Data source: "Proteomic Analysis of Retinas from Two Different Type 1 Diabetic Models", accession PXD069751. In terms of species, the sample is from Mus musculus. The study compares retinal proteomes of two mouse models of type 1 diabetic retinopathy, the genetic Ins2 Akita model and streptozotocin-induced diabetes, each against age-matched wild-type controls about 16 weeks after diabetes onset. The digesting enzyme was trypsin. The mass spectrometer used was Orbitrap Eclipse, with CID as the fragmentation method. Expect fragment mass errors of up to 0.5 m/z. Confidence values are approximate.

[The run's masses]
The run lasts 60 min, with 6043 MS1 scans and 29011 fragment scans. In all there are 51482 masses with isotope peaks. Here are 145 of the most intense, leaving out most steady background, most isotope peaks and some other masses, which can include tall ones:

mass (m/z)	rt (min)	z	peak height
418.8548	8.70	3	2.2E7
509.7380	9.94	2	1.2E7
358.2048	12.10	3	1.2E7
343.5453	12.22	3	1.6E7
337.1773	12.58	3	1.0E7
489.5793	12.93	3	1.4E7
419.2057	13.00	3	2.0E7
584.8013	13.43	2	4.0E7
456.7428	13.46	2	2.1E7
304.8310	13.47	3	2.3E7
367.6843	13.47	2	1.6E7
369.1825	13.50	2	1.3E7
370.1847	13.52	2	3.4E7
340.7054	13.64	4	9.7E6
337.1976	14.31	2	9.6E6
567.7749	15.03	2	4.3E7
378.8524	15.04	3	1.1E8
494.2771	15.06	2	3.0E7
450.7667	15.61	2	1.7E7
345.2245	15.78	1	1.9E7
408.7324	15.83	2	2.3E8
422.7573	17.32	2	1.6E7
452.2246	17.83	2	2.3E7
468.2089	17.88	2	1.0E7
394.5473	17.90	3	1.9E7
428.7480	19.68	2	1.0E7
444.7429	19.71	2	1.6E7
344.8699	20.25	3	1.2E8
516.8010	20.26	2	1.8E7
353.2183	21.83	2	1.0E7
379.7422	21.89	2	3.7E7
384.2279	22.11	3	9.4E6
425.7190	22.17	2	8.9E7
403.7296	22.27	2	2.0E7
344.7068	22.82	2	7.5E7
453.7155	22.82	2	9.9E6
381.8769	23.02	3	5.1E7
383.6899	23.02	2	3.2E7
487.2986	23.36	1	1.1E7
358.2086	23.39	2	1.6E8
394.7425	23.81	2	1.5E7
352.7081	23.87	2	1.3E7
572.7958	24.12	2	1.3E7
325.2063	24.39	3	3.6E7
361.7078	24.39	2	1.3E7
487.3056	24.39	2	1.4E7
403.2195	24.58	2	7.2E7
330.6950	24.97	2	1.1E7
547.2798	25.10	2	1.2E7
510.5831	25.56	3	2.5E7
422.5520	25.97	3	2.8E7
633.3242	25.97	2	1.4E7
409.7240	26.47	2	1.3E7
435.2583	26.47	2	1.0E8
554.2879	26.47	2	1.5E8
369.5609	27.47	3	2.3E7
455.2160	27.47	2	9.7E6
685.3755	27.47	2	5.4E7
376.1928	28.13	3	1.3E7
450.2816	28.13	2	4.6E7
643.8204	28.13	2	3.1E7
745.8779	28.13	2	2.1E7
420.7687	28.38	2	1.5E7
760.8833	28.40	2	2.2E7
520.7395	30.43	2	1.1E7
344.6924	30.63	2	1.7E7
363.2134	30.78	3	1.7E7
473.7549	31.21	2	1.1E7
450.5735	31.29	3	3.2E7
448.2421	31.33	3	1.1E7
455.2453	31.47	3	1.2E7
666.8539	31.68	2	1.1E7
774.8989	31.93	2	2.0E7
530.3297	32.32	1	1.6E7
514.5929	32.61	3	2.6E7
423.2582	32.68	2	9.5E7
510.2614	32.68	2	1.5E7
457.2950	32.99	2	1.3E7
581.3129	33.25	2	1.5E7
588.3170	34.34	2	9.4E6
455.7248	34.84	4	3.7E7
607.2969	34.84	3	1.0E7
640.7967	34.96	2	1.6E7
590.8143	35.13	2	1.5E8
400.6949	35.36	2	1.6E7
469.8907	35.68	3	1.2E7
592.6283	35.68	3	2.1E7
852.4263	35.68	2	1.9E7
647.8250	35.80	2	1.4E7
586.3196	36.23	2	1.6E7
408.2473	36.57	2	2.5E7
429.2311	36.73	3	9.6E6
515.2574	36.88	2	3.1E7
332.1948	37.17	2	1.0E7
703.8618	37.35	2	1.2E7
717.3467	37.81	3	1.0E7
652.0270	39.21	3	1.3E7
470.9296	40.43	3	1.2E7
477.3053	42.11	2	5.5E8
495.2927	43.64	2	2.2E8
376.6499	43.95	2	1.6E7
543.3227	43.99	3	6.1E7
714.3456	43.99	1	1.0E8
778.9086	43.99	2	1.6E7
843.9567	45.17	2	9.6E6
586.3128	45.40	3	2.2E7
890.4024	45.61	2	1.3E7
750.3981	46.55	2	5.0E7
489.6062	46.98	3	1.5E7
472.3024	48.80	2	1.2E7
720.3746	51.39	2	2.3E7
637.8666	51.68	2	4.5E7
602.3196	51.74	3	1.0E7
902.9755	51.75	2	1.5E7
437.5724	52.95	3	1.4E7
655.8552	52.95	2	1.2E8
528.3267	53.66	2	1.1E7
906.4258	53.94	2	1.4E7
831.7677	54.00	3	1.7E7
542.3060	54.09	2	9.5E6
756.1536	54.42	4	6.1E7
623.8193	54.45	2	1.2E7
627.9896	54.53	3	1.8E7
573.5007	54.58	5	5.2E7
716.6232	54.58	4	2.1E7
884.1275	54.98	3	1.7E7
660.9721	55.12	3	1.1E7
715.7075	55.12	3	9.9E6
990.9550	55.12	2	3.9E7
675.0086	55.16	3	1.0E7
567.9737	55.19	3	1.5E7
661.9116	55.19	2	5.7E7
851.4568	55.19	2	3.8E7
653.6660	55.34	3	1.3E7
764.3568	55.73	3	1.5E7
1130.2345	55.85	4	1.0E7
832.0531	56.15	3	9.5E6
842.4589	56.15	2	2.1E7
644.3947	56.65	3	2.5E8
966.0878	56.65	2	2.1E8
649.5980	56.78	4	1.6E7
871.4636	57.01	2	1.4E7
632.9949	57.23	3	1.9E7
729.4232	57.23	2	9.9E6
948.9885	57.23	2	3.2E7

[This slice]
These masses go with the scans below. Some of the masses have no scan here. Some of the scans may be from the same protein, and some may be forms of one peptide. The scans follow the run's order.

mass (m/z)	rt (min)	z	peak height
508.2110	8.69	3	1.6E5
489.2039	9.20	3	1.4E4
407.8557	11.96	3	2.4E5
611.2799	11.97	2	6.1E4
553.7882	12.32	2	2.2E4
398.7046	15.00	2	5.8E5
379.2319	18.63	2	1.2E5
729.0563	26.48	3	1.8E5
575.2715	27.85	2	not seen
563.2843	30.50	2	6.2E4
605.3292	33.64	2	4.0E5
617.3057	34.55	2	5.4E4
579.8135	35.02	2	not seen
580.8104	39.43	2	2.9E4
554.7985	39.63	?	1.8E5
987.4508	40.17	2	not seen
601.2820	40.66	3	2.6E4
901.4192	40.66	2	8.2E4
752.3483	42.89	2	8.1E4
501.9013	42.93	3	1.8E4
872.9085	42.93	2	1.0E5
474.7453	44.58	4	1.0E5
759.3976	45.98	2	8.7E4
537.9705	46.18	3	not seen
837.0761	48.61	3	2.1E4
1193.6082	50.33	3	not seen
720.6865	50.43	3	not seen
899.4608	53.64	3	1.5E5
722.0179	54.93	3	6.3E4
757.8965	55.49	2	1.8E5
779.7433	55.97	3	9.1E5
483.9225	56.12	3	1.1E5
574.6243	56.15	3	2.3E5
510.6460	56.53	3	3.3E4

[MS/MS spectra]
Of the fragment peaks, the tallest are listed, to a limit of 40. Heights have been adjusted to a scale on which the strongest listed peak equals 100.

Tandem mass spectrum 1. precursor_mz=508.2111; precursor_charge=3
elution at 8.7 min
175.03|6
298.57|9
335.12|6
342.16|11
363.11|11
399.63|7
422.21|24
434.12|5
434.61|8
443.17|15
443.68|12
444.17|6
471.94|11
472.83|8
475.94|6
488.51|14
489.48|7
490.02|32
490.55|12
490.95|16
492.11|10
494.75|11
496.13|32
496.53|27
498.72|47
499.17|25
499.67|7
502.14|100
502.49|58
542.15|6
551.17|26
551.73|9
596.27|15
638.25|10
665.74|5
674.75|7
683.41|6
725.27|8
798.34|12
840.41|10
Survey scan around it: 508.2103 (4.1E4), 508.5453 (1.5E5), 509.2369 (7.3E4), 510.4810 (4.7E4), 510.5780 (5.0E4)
Annotation: 502.14 [precursor-H2O(3+)], 498.72 [b10-H2O(2+)], 551.17 [b11(2+)], 422.21 [y3], 443.17 [b9(2+)], 596.27 [b6], 798.34 [b8], 363.11 [y6(2+)], 342.16 [b7(2+)], 638.25 [y5], 840.41 [y7], 298.57 [b6(2+)], 725.27 [y6], 399.63 [b8(2+)], 674.75 [b13(2+)], 683.41 [b7], 335.12 [y2], 542.15 [b11-H2O(2+)], 175.03 [y1], 434.12 [b9-H2O(2+)], 665.74 [b13-H2O(2+)]
Possible peptides:
* HVSSNASDSESSC[+57.0215]R (confidence 99%)

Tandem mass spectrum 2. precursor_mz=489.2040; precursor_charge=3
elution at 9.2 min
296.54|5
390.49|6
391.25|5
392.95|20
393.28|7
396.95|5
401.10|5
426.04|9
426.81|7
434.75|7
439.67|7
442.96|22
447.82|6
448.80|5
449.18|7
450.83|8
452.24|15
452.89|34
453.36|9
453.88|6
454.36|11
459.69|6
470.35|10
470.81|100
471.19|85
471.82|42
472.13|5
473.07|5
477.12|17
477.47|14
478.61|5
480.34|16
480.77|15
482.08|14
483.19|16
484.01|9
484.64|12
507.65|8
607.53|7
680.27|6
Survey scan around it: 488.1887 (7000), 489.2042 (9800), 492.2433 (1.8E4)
Annotation: nothing assigned
Possible peptides: no peptide assigned

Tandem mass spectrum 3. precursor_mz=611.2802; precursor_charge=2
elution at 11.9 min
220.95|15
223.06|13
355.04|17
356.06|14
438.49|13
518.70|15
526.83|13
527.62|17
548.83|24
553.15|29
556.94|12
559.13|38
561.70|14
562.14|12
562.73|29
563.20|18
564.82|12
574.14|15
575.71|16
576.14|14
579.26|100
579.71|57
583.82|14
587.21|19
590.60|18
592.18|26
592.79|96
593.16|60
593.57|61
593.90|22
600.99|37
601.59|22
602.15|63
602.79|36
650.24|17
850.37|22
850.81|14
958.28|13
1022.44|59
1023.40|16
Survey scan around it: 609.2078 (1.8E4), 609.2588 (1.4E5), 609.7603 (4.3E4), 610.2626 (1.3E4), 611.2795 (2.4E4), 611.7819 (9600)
Annotation: 602.15 [precursor-H2O(2+)], 1022.44 [y9], 850.37 [y7], 355.04 [b4-NH3], 650.24 [y5], 575.71 [y10(2+)], 1023.40 [y9 M+1]
Possible peptides:
* AKGDAEEM[+15.9949]AQR (confidence 90%)

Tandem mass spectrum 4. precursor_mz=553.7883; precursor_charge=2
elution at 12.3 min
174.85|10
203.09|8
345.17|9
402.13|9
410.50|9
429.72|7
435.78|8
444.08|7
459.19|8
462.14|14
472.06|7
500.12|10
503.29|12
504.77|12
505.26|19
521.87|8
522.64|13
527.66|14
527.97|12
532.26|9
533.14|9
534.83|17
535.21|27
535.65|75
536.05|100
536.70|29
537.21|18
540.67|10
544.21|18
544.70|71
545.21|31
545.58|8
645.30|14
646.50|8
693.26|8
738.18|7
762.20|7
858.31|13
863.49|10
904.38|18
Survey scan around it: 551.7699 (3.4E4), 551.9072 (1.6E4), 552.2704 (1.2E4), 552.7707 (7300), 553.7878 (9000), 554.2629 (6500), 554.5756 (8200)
Annotation: 544.70 [precursor-H2O(2+)], 505.26 [a6], 904.38 [y10], 462.14 [b5], 645.30 [y7], 503.29 [y5], 863.49 [b10], 533.14 [b6], 345.17 [y3], 203.09 [b2], 444.08 [b5-H2O], 762.20 [b9]
Possible peptides:
* TTSTAAASATPK (confidence 99%)

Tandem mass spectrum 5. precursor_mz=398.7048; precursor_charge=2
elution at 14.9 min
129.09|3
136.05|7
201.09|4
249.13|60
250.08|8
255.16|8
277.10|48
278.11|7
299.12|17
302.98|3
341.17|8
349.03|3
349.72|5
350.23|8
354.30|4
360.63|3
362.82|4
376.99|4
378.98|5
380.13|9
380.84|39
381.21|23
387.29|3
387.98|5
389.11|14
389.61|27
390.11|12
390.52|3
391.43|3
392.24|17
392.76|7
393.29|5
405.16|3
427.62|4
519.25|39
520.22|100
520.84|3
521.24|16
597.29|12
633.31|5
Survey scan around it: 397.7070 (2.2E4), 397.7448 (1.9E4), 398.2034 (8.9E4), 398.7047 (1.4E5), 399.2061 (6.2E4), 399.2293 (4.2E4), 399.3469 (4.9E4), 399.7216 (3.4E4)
Annotation: 520.22 [y5], 249.13 [a2], 277.10 [b2], 389.61 [precursor-H2O(2+)], 392.24 [y4], 250.08 [y2], 387.29 [b3-H2O], 129.09 [y1-H2O], 405.16 [b3]
Possible peptides:
* YIQAACK (confidence 95%)

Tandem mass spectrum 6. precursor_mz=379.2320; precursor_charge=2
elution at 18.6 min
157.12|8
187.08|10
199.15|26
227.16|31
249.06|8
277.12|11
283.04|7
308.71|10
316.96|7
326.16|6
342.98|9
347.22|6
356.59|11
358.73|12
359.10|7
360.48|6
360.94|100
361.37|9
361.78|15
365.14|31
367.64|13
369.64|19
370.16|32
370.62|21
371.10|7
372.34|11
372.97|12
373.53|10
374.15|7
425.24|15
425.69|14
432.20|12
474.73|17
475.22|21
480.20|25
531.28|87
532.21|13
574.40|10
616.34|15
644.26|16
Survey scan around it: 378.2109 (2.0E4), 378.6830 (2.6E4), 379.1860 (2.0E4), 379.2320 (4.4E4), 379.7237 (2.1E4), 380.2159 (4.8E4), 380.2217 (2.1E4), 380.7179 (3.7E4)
Annotation: 475.22 [y5], 283.04 [b3]
Possible peptides:
* KPGSGIAK (confidence 60%)
* ILGADLR (confidence 5%)

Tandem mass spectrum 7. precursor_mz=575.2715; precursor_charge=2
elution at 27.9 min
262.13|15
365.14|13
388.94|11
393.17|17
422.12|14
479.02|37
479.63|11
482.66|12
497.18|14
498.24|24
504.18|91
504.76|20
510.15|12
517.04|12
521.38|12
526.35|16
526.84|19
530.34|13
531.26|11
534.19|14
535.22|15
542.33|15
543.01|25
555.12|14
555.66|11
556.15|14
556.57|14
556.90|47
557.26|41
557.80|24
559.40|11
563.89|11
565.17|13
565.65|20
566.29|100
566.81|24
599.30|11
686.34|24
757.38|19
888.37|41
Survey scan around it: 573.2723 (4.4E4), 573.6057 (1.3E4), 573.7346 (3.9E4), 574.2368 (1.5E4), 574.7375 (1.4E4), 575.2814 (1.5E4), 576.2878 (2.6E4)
Annotation: 566.29 [precursor-H2O(2+)], 888.37 [y8], 686.34 [y6], 498.24 [y4], 757.38 [y7], 393.17 [b3], 262.13 [b2], 534.19 [b5-NH3], 365.14 [a3], 599.30 [y5]
Possible peptides:
* NFMASTPEPR (confidence 99%)

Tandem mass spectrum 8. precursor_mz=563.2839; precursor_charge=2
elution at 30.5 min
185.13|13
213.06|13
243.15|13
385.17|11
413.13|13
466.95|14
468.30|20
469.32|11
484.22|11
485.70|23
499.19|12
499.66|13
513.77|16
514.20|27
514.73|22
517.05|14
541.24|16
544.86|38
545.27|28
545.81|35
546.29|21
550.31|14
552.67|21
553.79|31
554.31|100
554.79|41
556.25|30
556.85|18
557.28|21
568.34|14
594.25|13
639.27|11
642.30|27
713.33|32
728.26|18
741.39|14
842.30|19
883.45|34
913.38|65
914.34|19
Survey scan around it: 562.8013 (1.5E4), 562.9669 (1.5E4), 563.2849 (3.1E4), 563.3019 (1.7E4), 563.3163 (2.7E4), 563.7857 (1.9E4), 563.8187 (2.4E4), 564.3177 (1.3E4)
Annotation: 554.31 [precursor-H2O(2+)], 913.38 [y9], 914.34 [y9 M+1], 842.30 [y8], 513.77 [y10(2+)], 741.39 [y7], 213.06 [b2], 185.13 [a2], 594.25 [y6], 385.17 [b4]
Possible peptides:
* VIATFACSGEK (confidence 99%)

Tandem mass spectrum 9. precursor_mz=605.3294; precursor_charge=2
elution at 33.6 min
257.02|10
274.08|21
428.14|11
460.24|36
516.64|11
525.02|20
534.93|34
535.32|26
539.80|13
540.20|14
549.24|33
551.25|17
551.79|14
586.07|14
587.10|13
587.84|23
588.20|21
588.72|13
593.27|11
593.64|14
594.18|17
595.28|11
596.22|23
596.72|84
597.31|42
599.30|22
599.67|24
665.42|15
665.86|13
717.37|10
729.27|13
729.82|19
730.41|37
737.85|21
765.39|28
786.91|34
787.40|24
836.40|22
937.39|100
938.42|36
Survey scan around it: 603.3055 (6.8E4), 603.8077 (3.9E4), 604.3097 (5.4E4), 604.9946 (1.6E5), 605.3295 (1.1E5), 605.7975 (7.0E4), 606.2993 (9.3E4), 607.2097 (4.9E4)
Annotation: nothing assigned
Possible peptides: no peptide assigned

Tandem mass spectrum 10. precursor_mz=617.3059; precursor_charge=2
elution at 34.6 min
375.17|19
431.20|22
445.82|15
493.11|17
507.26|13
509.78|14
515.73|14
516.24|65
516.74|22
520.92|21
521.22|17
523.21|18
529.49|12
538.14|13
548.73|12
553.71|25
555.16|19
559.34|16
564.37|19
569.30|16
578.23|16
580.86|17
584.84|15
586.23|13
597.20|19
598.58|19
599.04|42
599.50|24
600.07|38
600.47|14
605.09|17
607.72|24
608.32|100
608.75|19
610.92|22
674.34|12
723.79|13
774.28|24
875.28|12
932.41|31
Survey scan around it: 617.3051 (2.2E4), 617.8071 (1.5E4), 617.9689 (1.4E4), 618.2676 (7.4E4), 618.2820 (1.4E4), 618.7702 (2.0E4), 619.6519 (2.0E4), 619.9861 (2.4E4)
Annotation: 608.32 [precursor-H2O(2+)], 516.24 [y10(2+)], 932.41 [y9], 774.28 [y7], 375.17 [y4], 875.28 [y8]
Possible peptides:
* VCVGTWNVNGGK (confidence 65%)

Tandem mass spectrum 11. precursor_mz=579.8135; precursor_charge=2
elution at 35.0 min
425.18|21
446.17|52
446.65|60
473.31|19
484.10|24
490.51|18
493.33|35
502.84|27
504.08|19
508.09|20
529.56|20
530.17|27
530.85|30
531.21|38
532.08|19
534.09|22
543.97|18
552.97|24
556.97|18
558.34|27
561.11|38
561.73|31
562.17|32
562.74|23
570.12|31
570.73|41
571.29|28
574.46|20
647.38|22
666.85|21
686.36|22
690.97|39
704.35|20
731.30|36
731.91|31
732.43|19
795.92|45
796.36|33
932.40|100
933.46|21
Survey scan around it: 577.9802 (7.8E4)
Annotation: 932.40 [y8], 570.73 [precursor-H2O(2+)], 558.34 [b5], 686.36 [b6], 933.46 [y8 M+1], 704.35 [y6], 473.31 [y4]
Possible peptides:
* LIDLCQPTQK (confidence 50%)

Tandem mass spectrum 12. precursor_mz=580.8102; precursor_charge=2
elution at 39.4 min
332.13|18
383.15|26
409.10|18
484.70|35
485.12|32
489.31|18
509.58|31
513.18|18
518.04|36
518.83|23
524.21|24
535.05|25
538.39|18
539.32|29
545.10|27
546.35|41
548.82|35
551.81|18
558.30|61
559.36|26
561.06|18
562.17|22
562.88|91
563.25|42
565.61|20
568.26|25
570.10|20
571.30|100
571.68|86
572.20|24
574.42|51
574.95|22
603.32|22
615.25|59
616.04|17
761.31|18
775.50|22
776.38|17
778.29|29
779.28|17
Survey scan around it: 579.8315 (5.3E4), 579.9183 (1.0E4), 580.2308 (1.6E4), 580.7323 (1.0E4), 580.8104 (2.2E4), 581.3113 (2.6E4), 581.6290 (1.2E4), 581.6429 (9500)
Annotation: 571.68 [precursor-H2O(2+)], 558.30 [y6], 615.25 [y7], 546.35 [b5], 778.29 [y8], 559.36 [y6 M+1], 383.15 [b4], 603.32 [b6], 761.31 [y8-NH3], 779.28 [y8 M+1]
Possible peptides:
* GVLLYGPPGCGK (confidence 65%)

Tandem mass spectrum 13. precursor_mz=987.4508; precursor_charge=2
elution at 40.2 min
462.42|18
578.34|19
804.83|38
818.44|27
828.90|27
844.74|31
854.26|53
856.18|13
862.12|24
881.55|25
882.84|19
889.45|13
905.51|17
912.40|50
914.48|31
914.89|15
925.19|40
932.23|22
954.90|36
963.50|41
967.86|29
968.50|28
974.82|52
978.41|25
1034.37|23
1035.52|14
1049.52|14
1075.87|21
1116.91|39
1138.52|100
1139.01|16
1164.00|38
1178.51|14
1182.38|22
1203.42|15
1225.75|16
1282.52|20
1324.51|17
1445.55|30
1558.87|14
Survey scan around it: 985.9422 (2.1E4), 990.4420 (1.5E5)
Annotation: 1138.52 [y10], 1445.55 [y13], 818.44 [b8-H2O], 978.41 [precursor-H2O(2+)], 1282.52 [y12], 905.51 [a9], 1225.75 [y11], 1558.87 [y14]
Possible peptides:
* ASEQIYGSPSSSPYECLR (confidence 80%)

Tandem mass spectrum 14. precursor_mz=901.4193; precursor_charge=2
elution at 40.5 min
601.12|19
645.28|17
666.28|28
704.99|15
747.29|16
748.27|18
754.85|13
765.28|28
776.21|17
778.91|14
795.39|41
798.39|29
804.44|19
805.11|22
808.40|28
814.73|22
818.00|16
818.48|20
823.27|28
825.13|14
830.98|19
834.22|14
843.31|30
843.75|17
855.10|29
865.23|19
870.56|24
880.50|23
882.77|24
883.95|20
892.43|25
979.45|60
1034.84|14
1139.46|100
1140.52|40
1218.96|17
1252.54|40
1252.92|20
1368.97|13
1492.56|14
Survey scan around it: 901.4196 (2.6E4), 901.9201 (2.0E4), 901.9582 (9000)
Annotation: 1139.46 [y9], 979.45 [y8], 795.39 [y6], 1140.52 [y9 M+1], 1252.54 [y10], 823.27 [b7], 666.28 [y5], 645.28 [b6-H2O], 1492.56 [b13]
Possible peptides:
* ITGDYLC[+57.0215]SPEENIYK (confidence 99%)

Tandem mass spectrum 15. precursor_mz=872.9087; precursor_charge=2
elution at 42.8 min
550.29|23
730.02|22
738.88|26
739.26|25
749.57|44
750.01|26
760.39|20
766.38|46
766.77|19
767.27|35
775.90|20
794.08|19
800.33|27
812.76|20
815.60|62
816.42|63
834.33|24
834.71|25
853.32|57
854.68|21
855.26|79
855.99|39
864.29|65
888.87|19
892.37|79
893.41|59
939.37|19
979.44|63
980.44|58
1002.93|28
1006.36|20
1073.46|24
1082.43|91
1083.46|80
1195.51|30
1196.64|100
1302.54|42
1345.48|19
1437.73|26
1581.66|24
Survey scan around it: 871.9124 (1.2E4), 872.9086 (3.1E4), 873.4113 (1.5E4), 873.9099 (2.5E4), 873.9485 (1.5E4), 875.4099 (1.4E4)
Against scan 14, this peptide measures about 57.02 Da lighter. Recurring here: scan 14's y8. Moved by the same mass: scan 14's b7 to 766.38, y9 to 1082.43, y10 to 1195.51.
Annotation: 1082.43 [y9], 892.37 [y7], 864.29 [precursor-H2O(2+)], 816.42 [y14(2+)], 979.44 [y8], 853.32 [b8], 766.38 [b7], 1195.51 [y10], 1581.66 [b14-NH3], 550.29 [b5]
Possible peptides:
* ITGDYLCSPEENIYK (confidence 90%)

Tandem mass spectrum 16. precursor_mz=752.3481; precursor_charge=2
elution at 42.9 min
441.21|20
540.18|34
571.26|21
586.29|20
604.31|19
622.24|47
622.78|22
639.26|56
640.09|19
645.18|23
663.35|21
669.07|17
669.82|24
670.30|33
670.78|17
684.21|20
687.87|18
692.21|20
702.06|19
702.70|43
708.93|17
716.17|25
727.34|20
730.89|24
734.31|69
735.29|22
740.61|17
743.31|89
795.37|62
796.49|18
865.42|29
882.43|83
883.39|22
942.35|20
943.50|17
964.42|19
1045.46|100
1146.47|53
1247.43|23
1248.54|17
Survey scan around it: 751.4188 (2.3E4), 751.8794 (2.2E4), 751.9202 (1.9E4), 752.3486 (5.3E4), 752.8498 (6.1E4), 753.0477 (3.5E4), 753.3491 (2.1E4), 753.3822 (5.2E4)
Annotation: 1045.46 [y9], 743.31 [precursor-H2O(2+)], 882.43 [y8], 795.37 [y7], 639.26 [y5], 1146.47 [y10], 622.24 [b6], 540.18 [y4], 865.42 [b9], 1247.43 [y11], 883.39 [y8 M+1], 692.21 [b7-NH3], 441.21 [b5-H2O], 640.09 [y5 M+1], 964.42 [b10], 604.31 [b6-H2O], 796.49 [y7 M+1], 1248.54 [y11 M+1]
Possible peptides:
* AGQTTYSGVVDCFR (confidence 99%)

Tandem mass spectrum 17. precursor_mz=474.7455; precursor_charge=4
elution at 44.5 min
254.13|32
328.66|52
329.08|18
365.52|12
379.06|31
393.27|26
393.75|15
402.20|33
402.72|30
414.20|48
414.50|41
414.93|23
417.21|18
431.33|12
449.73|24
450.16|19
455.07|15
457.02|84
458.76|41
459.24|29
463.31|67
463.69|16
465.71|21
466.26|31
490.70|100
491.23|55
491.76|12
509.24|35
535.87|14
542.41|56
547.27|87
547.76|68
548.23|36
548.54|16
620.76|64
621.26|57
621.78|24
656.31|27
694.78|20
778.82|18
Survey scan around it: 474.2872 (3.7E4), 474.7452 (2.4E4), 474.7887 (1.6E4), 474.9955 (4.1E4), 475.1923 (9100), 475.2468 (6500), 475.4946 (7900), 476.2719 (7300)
Annotation: 490.70 [y8(2+)], 547.27 [y9(2+)], 463.31 [y11(3+)], 620.76 [y10(2+)], 328.66 [b6(2+)], 458.76 [b8(2+)], 414.50 [y10(3+)], 509.24 [b5], 402.20 [b7(2+)], 254.13 [b2], 656.31 [b6], 449.73 [b8-H2O(2+)], 694.78 [y11(2+)], 417.21 [y7(2+)], 365.52 [y9(3+) or y6(2+)]
Possible peptides:
* RPPSAFFLFCSENRPK (confidence 90%)

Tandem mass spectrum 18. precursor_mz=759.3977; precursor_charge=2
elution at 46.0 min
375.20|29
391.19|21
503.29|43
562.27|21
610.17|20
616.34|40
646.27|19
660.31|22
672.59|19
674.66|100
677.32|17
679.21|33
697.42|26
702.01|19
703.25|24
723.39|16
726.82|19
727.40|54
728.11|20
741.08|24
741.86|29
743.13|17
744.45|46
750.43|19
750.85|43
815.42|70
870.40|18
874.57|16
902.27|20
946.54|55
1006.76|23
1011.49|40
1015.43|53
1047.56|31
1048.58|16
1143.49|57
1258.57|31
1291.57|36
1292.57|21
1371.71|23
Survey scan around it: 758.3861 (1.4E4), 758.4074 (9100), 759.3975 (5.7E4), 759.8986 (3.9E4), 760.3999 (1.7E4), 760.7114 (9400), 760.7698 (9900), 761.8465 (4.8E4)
Annotation: 815.42 [y7], 1143.49 [b10], 946.54 [y8], 727.40 [y6-NH3], 1015.43 [b9], 744.45 [y6], 750.85 [precursor-H2O(2+)], 503.29 [y4], 616.34 [y5], 1291.57 [y11], 1047.56 [y9], 1258.57 [b11], 375.20 [y3], 703.25 [b6], 1371.71 [b12], 1292.57 [y11 M+1], 902.27 [b8], 646.27 [y11(2+)], 1048.58 [y9 M+1]
Possible peptides:
* IIDETMAQLQDLK (confidence 99%)

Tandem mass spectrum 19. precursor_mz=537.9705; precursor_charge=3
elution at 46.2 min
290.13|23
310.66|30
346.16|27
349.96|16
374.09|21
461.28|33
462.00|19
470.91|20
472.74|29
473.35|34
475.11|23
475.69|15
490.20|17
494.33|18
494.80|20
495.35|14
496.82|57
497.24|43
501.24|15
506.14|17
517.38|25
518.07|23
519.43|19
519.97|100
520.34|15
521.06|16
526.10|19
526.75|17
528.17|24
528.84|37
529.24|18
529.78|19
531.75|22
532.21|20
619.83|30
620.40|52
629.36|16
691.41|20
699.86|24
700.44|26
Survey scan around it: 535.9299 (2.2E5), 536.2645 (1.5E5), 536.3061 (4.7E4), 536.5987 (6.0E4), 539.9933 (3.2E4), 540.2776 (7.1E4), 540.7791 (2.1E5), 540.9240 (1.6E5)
Annotation: 496.82 [b12(2+)], 620.40 [y5], 473.35 [y4], 461.28 [b11(2+)], 310.66 [y5(2+)], 619.83 [b14(2+)], 472.74 [y9(2+)], 532.21 [precursor-H2O(3+)], 691.41 [y6], 629.36 [y14(2+)], 501.24 [y10(2+)]
Possible peptides:
* QLLGAAGGPGVAFVQAR (confidence 99%)

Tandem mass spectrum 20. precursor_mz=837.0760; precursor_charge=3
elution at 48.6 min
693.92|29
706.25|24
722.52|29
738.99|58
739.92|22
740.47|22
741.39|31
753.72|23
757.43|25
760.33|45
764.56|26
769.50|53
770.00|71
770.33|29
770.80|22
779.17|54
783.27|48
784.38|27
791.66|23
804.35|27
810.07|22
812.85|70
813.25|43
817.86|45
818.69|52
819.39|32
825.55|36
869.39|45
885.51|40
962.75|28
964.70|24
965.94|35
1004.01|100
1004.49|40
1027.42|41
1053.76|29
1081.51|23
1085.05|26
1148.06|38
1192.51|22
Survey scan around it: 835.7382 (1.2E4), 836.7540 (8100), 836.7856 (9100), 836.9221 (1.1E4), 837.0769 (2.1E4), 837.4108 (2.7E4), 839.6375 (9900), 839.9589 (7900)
Annotation: 1004.01 [y18(2+)], 812.85 [y14(2+)], 769.50 [y13(2+)], 869.39 [y15(2+)], 885.51 [b10], 1053.76 [y19(2+)], 764.56 [y7]
Possible peptides:
* SGSTAVGVLISPQHTYFINCGDSR (confidence 70%)

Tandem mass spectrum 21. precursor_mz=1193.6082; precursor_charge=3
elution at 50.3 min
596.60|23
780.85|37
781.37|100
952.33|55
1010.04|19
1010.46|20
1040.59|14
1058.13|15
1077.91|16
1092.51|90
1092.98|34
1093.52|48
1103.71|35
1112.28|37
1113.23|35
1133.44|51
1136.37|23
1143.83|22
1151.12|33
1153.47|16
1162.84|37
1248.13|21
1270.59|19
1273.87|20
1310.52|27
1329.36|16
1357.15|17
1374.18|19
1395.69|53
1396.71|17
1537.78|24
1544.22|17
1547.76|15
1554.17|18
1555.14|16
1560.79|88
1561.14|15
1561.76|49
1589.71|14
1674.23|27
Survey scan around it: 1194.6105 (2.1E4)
Annotation: 1092.51 [y22(2+)], 1560.79 [y15], 1395.69 [b14], 780.85 [y15(2+)], 1674.23 [b34(2+)], 1010.46 [b21(2+)], 1270.59 [b27(2+)], 1554.17 [y32(2+)], 1544.22 [b32-H2O(2+) or b32-NH3(2+)], 1396.71 [b14 M+1], 1357.15 [y27(2+)], 1153.47 [y10], 1040.59 [y9], 1589.71 [b16]
Possible peptides:
* RSLDGAPIGVVDQSPPGEGSVPGPGVISYTTIQDGR (confidence 90%)

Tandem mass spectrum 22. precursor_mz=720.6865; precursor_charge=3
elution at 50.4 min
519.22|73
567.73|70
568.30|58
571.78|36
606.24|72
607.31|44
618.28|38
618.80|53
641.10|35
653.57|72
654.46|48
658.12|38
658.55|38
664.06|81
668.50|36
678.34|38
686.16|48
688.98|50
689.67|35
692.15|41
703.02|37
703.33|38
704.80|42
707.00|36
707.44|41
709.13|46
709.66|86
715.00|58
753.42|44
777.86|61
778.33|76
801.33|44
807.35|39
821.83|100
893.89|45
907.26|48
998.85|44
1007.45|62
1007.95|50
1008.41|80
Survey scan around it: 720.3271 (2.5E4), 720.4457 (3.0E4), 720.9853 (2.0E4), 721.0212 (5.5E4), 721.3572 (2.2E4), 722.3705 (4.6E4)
Annotation: 519.22 [y5], 606.24 [y6], 567.73 [b10(2+)], 1007.45 [b19(2+)], 777.86 [b14(2+)], 753.42 [y7], 707.44 [b6], 618.28 [b11(2+)]
Possible peptides:
* HVDLLEVAQETDGFSGSDLK (confidence 90%)

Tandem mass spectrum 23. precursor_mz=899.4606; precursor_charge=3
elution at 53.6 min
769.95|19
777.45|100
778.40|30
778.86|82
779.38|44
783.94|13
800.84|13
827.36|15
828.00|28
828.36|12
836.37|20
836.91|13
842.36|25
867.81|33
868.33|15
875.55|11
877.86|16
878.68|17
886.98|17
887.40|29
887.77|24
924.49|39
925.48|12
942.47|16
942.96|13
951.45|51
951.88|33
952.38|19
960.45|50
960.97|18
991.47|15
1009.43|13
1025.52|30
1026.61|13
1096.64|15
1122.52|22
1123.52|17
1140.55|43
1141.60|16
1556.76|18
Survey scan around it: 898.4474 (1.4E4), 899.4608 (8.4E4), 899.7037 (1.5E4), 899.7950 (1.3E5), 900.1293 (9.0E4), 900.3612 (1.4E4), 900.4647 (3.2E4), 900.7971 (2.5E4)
Annotation: 777.45 [y7], 778.86 [y14(2+)], 951.45 [b18-H2O(2+)], 960.45 [b18(2+)], 1140.55 [b11], 924.49 [y8], 778.40 [y7 M+1], 1025.52 [y9], 887.40 [b17(2+)], 1122.52 [b22-H2O(2+) or b11-H2O], 836.37 [b16(2+)], 769.95 [y14-H2O(2+)], 1556.76 [y14], 1141.60 [b11 M+1], 991.47 [y19(2+)], 1096.64 [y10], 942.96 [y18(2+)], 1009.43 [b19(2+)], 800.84 [b15(2+)], 1026.61 [y9 M+1], 925.48 [y8 M+1]
Possible peptides:
* ETVTQRPGATVPTDFATFPSSAFLR (confidence 90%)

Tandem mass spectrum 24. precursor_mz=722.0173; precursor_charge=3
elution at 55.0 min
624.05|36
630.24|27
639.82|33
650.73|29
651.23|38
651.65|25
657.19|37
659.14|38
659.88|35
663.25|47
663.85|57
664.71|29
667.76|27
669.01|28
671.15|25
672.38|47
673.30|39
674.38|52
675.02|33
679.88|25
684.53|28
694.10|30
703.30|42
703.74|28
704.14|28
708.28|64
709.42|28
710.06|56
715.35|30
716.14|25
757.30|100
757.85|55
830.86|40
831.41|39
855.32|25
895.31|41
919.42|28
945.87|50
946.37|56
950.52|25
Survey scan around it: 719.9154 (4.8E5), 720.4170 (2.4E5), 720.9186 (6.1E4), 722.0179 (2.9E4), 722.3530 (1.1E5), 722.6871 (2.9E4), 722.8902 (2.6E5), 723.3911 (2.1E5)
Annotation: 757.30 [b14(2+)], 708.28 [y6], 945.87 [b17(2+)], 672.38 [b12(2+)], 895.31 [b16(2+)], 830.86 [b15(2+)], 651.23 [y5], 715.35 [b6], 709.42 [y6 M+1], 950.52 [y8]
Possible peptides:
* HEFTAECPSVLELGFETVR (confidence 80%)

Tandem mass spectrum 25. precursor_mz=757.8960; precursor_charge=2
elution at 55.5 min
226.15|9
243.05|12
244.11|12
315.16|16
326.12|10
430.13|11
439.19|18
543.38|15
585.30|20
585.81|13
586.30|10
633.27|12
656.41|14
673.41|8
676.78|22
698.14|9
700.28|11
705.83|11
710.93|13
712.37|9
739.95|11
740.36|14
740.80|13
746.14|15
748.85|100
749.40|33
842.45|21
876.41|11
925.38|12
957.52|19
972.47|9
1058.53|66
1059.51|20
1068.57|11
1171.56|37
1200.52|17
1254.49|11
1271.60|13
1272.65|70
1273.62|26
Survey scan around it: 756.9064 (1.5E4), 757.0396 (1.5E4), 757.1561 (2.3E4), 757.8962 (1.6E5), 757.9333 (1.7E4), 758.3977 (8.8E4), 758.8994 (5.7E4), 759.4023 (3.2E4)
Annotation: 748.85 [precursor-H2O(2+)], 1272.65 [y11], 1058.53 [y9], 1171.56 [y10], 1273.62 [y11 M+1], 842.45 [y7], 1059.51 [y9 M+1], 957.52 [y8], 439.19 [b4-H2O], 1200.52 [b10], 315.16 [y3], 543.38 [y5], 656.41 [y6], 1271.60 [b11], 243.05 [b2], 244.11 [y2], 1068.57 [b9-NH3], 430.13 [y4], 1254.49 [b11-NH3], 326.12 [b3-H2O], 972.47 [b8], 226.15 [y2-H2O or b2-NH3], 673.41 [b6]
Possible peptides:
* NQTLTDWLLDAPK (confidence 99%)

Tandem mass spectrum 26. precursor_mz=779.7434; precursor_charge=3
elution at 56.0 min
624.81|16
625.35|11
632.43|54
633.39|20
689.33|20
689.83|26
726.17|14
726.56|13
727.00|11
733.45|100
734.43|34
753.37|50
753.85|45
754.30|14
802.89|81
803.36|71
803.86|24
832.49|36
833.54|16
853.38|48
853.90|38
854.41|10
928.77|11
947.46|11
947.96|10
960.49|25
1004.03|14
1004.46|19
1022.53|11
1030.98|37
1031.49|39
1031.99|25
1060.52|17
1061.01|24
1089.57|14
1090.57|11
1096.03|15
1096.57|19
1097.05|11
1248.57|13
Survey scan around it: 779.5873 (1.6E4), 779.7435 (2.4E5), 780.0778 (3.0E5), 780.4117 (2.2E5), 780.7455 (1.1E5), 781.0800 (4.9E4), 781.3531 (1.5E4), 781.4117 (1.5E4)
Annotation: 733.45 [y7], 802.89 [b13(2+)], 632.43 [y6], 753.37 [b12(2+)], 853.38 [b14(2+)], 1031.49 [y18(2+)], 832.49 [y8], 734.43 [y7 M+1], 689.83 [b11(2+)], 960.49 [y9], 1061.01 [b18(2+)], 633.39 [y6 M+1], 1004.46 [b17(2+)], 833.54 [y8 M+1], 624.81 [b10(2+)], 1096.03 [b19(2+)], 1089.57 [y10], 1248.57 [b10], 947.46 [b16(2+)], 1090.57 [y10 M+1]
Possible peptides:
* YLEEERPFAIEQVTGMLLAK (confidence 99%)

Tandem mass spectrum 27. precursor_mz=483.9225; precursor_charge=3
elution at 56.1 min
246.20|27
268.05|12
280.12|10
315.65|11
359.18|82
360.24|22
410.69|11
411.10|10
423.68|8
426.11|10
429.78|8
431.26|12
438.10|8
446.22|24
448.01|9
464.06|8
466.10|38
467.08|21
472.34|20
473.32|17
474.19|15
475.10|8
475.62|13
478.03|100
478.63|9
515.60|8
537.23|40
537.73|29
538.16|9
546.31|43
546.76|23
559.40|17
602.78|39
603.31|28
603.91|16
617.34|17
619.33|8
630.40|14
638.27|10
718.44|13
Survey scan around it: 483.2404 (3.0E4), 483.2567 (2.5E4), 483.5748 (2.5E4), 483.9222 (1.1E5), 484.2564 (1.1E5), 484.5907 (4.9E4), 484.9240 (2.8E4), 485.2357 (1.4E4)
Annotation: 478.03 [precursor-H2O(3+)], 359.18 [y3 or b6(2+)], 546.31 [b10(2+)], 537.23 [b10-H2O(2+)], 602.78 [b11(2+)], 246.20 [y2], 446.22 [b8(2+)], 472.34 [y4], 559.40 [y5], 630.40 [y6], 410.69 [b7(2+)], 315.65 [y6(2+)], 638.27 [b12(2+)], 423.68 [y8(2+)]
Possible peptides:
* AQFEQLCASLLAR (confidence 99%)

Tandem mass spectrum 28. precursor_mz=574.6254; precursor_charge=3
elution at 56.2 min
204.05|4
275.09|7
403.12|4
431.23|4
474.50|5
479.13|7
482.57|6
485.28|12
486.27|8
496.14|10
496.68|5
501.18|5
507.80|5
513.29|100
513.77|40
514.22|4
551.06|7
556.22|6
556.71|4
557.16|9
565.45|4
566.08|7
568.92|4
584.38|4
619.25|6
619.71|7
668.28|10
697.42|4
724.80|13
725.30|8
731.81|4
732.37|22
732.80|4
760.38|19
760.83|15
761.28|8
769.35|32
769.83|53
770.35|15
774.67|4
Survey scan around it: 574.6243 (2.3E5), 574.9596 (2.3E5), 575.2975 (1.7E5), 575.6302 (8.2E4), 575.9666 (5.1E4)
Annotation: 724.80 [b13(2+)], 485.28 [y4-H2O], 496.14 [b9(2+)], 668.28 [b12(2+)], 275.09 [y2], 431.23 [b4-H2O]
Possible peptides:
* TM[+15.9949]LSDLQSVLDDLQK (confidence 60%)

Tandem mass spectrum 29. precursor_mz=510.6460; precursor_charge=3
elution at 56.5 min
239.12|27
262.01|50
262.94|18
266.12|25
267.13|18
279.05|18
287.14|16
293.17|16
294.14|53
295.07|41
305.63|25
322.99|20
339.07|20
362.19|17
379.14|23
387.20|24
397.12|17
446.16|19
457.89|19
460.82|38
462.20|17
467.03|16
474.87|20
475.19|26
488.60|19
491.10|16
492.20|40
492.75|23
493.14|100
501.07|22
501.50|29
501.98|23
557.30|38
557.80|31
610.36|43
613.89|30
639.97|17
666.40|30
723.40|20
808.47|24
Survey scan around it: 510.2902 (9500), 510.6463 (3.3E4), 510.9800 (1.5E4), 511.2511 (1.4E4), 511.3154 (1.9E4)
Annotation: 610.36 [y5], 460.82 [b9(2+)], 723.40 [y6], 362.19 [y6(2+)]
Possible peptides:
* MAPVLPVVLPLQPR (confidence 60%)

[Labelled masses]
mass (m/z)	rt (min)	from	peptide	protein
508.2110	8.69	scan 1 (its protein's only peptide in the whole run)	HVSSNASDSESSC[+57.0215]R	Dlg2 (rests on one peptide)
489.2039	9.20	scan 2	unknown	-
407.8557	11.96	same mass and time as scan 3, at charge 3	AKGDAEEM[+15.9949]AQR	Epb41l2
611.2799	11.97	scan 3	AKGDAEEM[+15.9949]AQR	Epb41l2
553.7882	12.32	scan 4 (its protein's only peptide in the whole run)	TTSTAAASATPK	Gpsm2 (rests on one peptide)
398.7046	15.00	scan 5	YIQAACK	Cltc
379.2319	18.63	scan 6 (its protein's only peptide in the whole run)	KPGSGIAK (uncertain)	Ciao3, if the peptide is right (rests on one peptide)
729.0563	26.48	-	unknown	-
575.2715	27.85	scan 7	NFMASTPEPR	Epb41l2
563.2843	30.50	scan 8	VIATFACSGEK	Aldh9a1
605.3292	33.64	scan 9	unknown	-
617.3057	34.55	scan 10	VCVGTWNVNGGK (uncertain)	Synj1, if the peptide is right
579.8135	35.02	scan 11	LIDLCQPTQK (uncertain)	Smc1a, if the peptide is right
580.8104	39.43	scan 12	GVLLYGPPGCGK (uncertain)	Atad1, if the peptide is right
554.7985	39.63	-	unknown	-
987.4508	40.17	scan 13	ASEQIYGSPSSSPYECLR (uncertain)	Dctn1, if the peptide is right
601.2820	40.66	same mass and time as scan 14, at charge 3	ITGDYLC[+57.0215]SPEENIYK	Unc119
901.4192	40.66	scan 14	ITGDYLC[+57.0215]SPEENIYK	Unc119
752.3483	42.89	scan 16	AGQTTYSGVVDCFR	Slc25a12
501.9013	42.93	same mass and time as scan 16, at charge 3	AGQTTYSGVVDCFR	Slc25a12
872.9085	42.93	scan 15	ITGDYLCSPEENIYK	Unc119
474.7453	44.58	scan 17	RPPSAFFLFCSENRPK	Hmgb2
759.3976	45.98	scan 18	IIDETMAQLQDLK	Smc1a
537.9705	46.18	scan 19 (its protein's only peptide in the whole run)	QLLGAAGGPGVAFVQAR	Cln6 (rests on one peptide)
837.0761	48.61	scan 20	SGSTAVGVLISPQHTYFINCGDSR (uncertain)	Ppm1a, if the peptide is right
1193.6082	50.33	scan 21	RSLDGAPIGVVDQSPPGEGSVPGPGVISYTTIQDGR	Epb41l2
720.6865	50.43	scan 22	HVDLLEVAQETDGFSGSDLK	Atad1
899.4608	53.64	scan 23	ETVTQRPGATVPTDFATFPSSAFLR	Dctn1
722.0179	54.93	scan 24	HEFTAECPSVLELGFETVR (uncertain)	Cryba4, if the peptide is right
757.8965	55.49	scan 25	NQTLTDWLLDAPK	Synj1
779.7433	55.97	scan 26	YLEEERPFAIEQVTGMLLAK	Hspa4l
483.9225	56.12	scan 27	AQFEQLCASLLAR	Hspa4l
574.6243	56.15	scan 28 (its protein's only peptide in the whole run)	TM[+15.9949]LSDLQSVLDDLQK (uncertain)	Dnah6, if the peptide is right (rests on one peptide)
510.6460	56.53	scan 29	MAPVLPVVLPLQPR (uncertain)	Rom1, if the peptide is right

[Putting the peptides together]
- Scans 3, 7 and 21: 3 peptides of Band 4.1-like protein 2 (Epb41l2, O70318). These scans cover residues 124-134, 542-577 and 637-646 of its 988 residues.
- Scans 26 and 27: 2 peptides of Heat shock 70 kDa protein 4L (Hspa4l, P48722). These scans cover residues 105-124 and 304-316 of its 838 residues.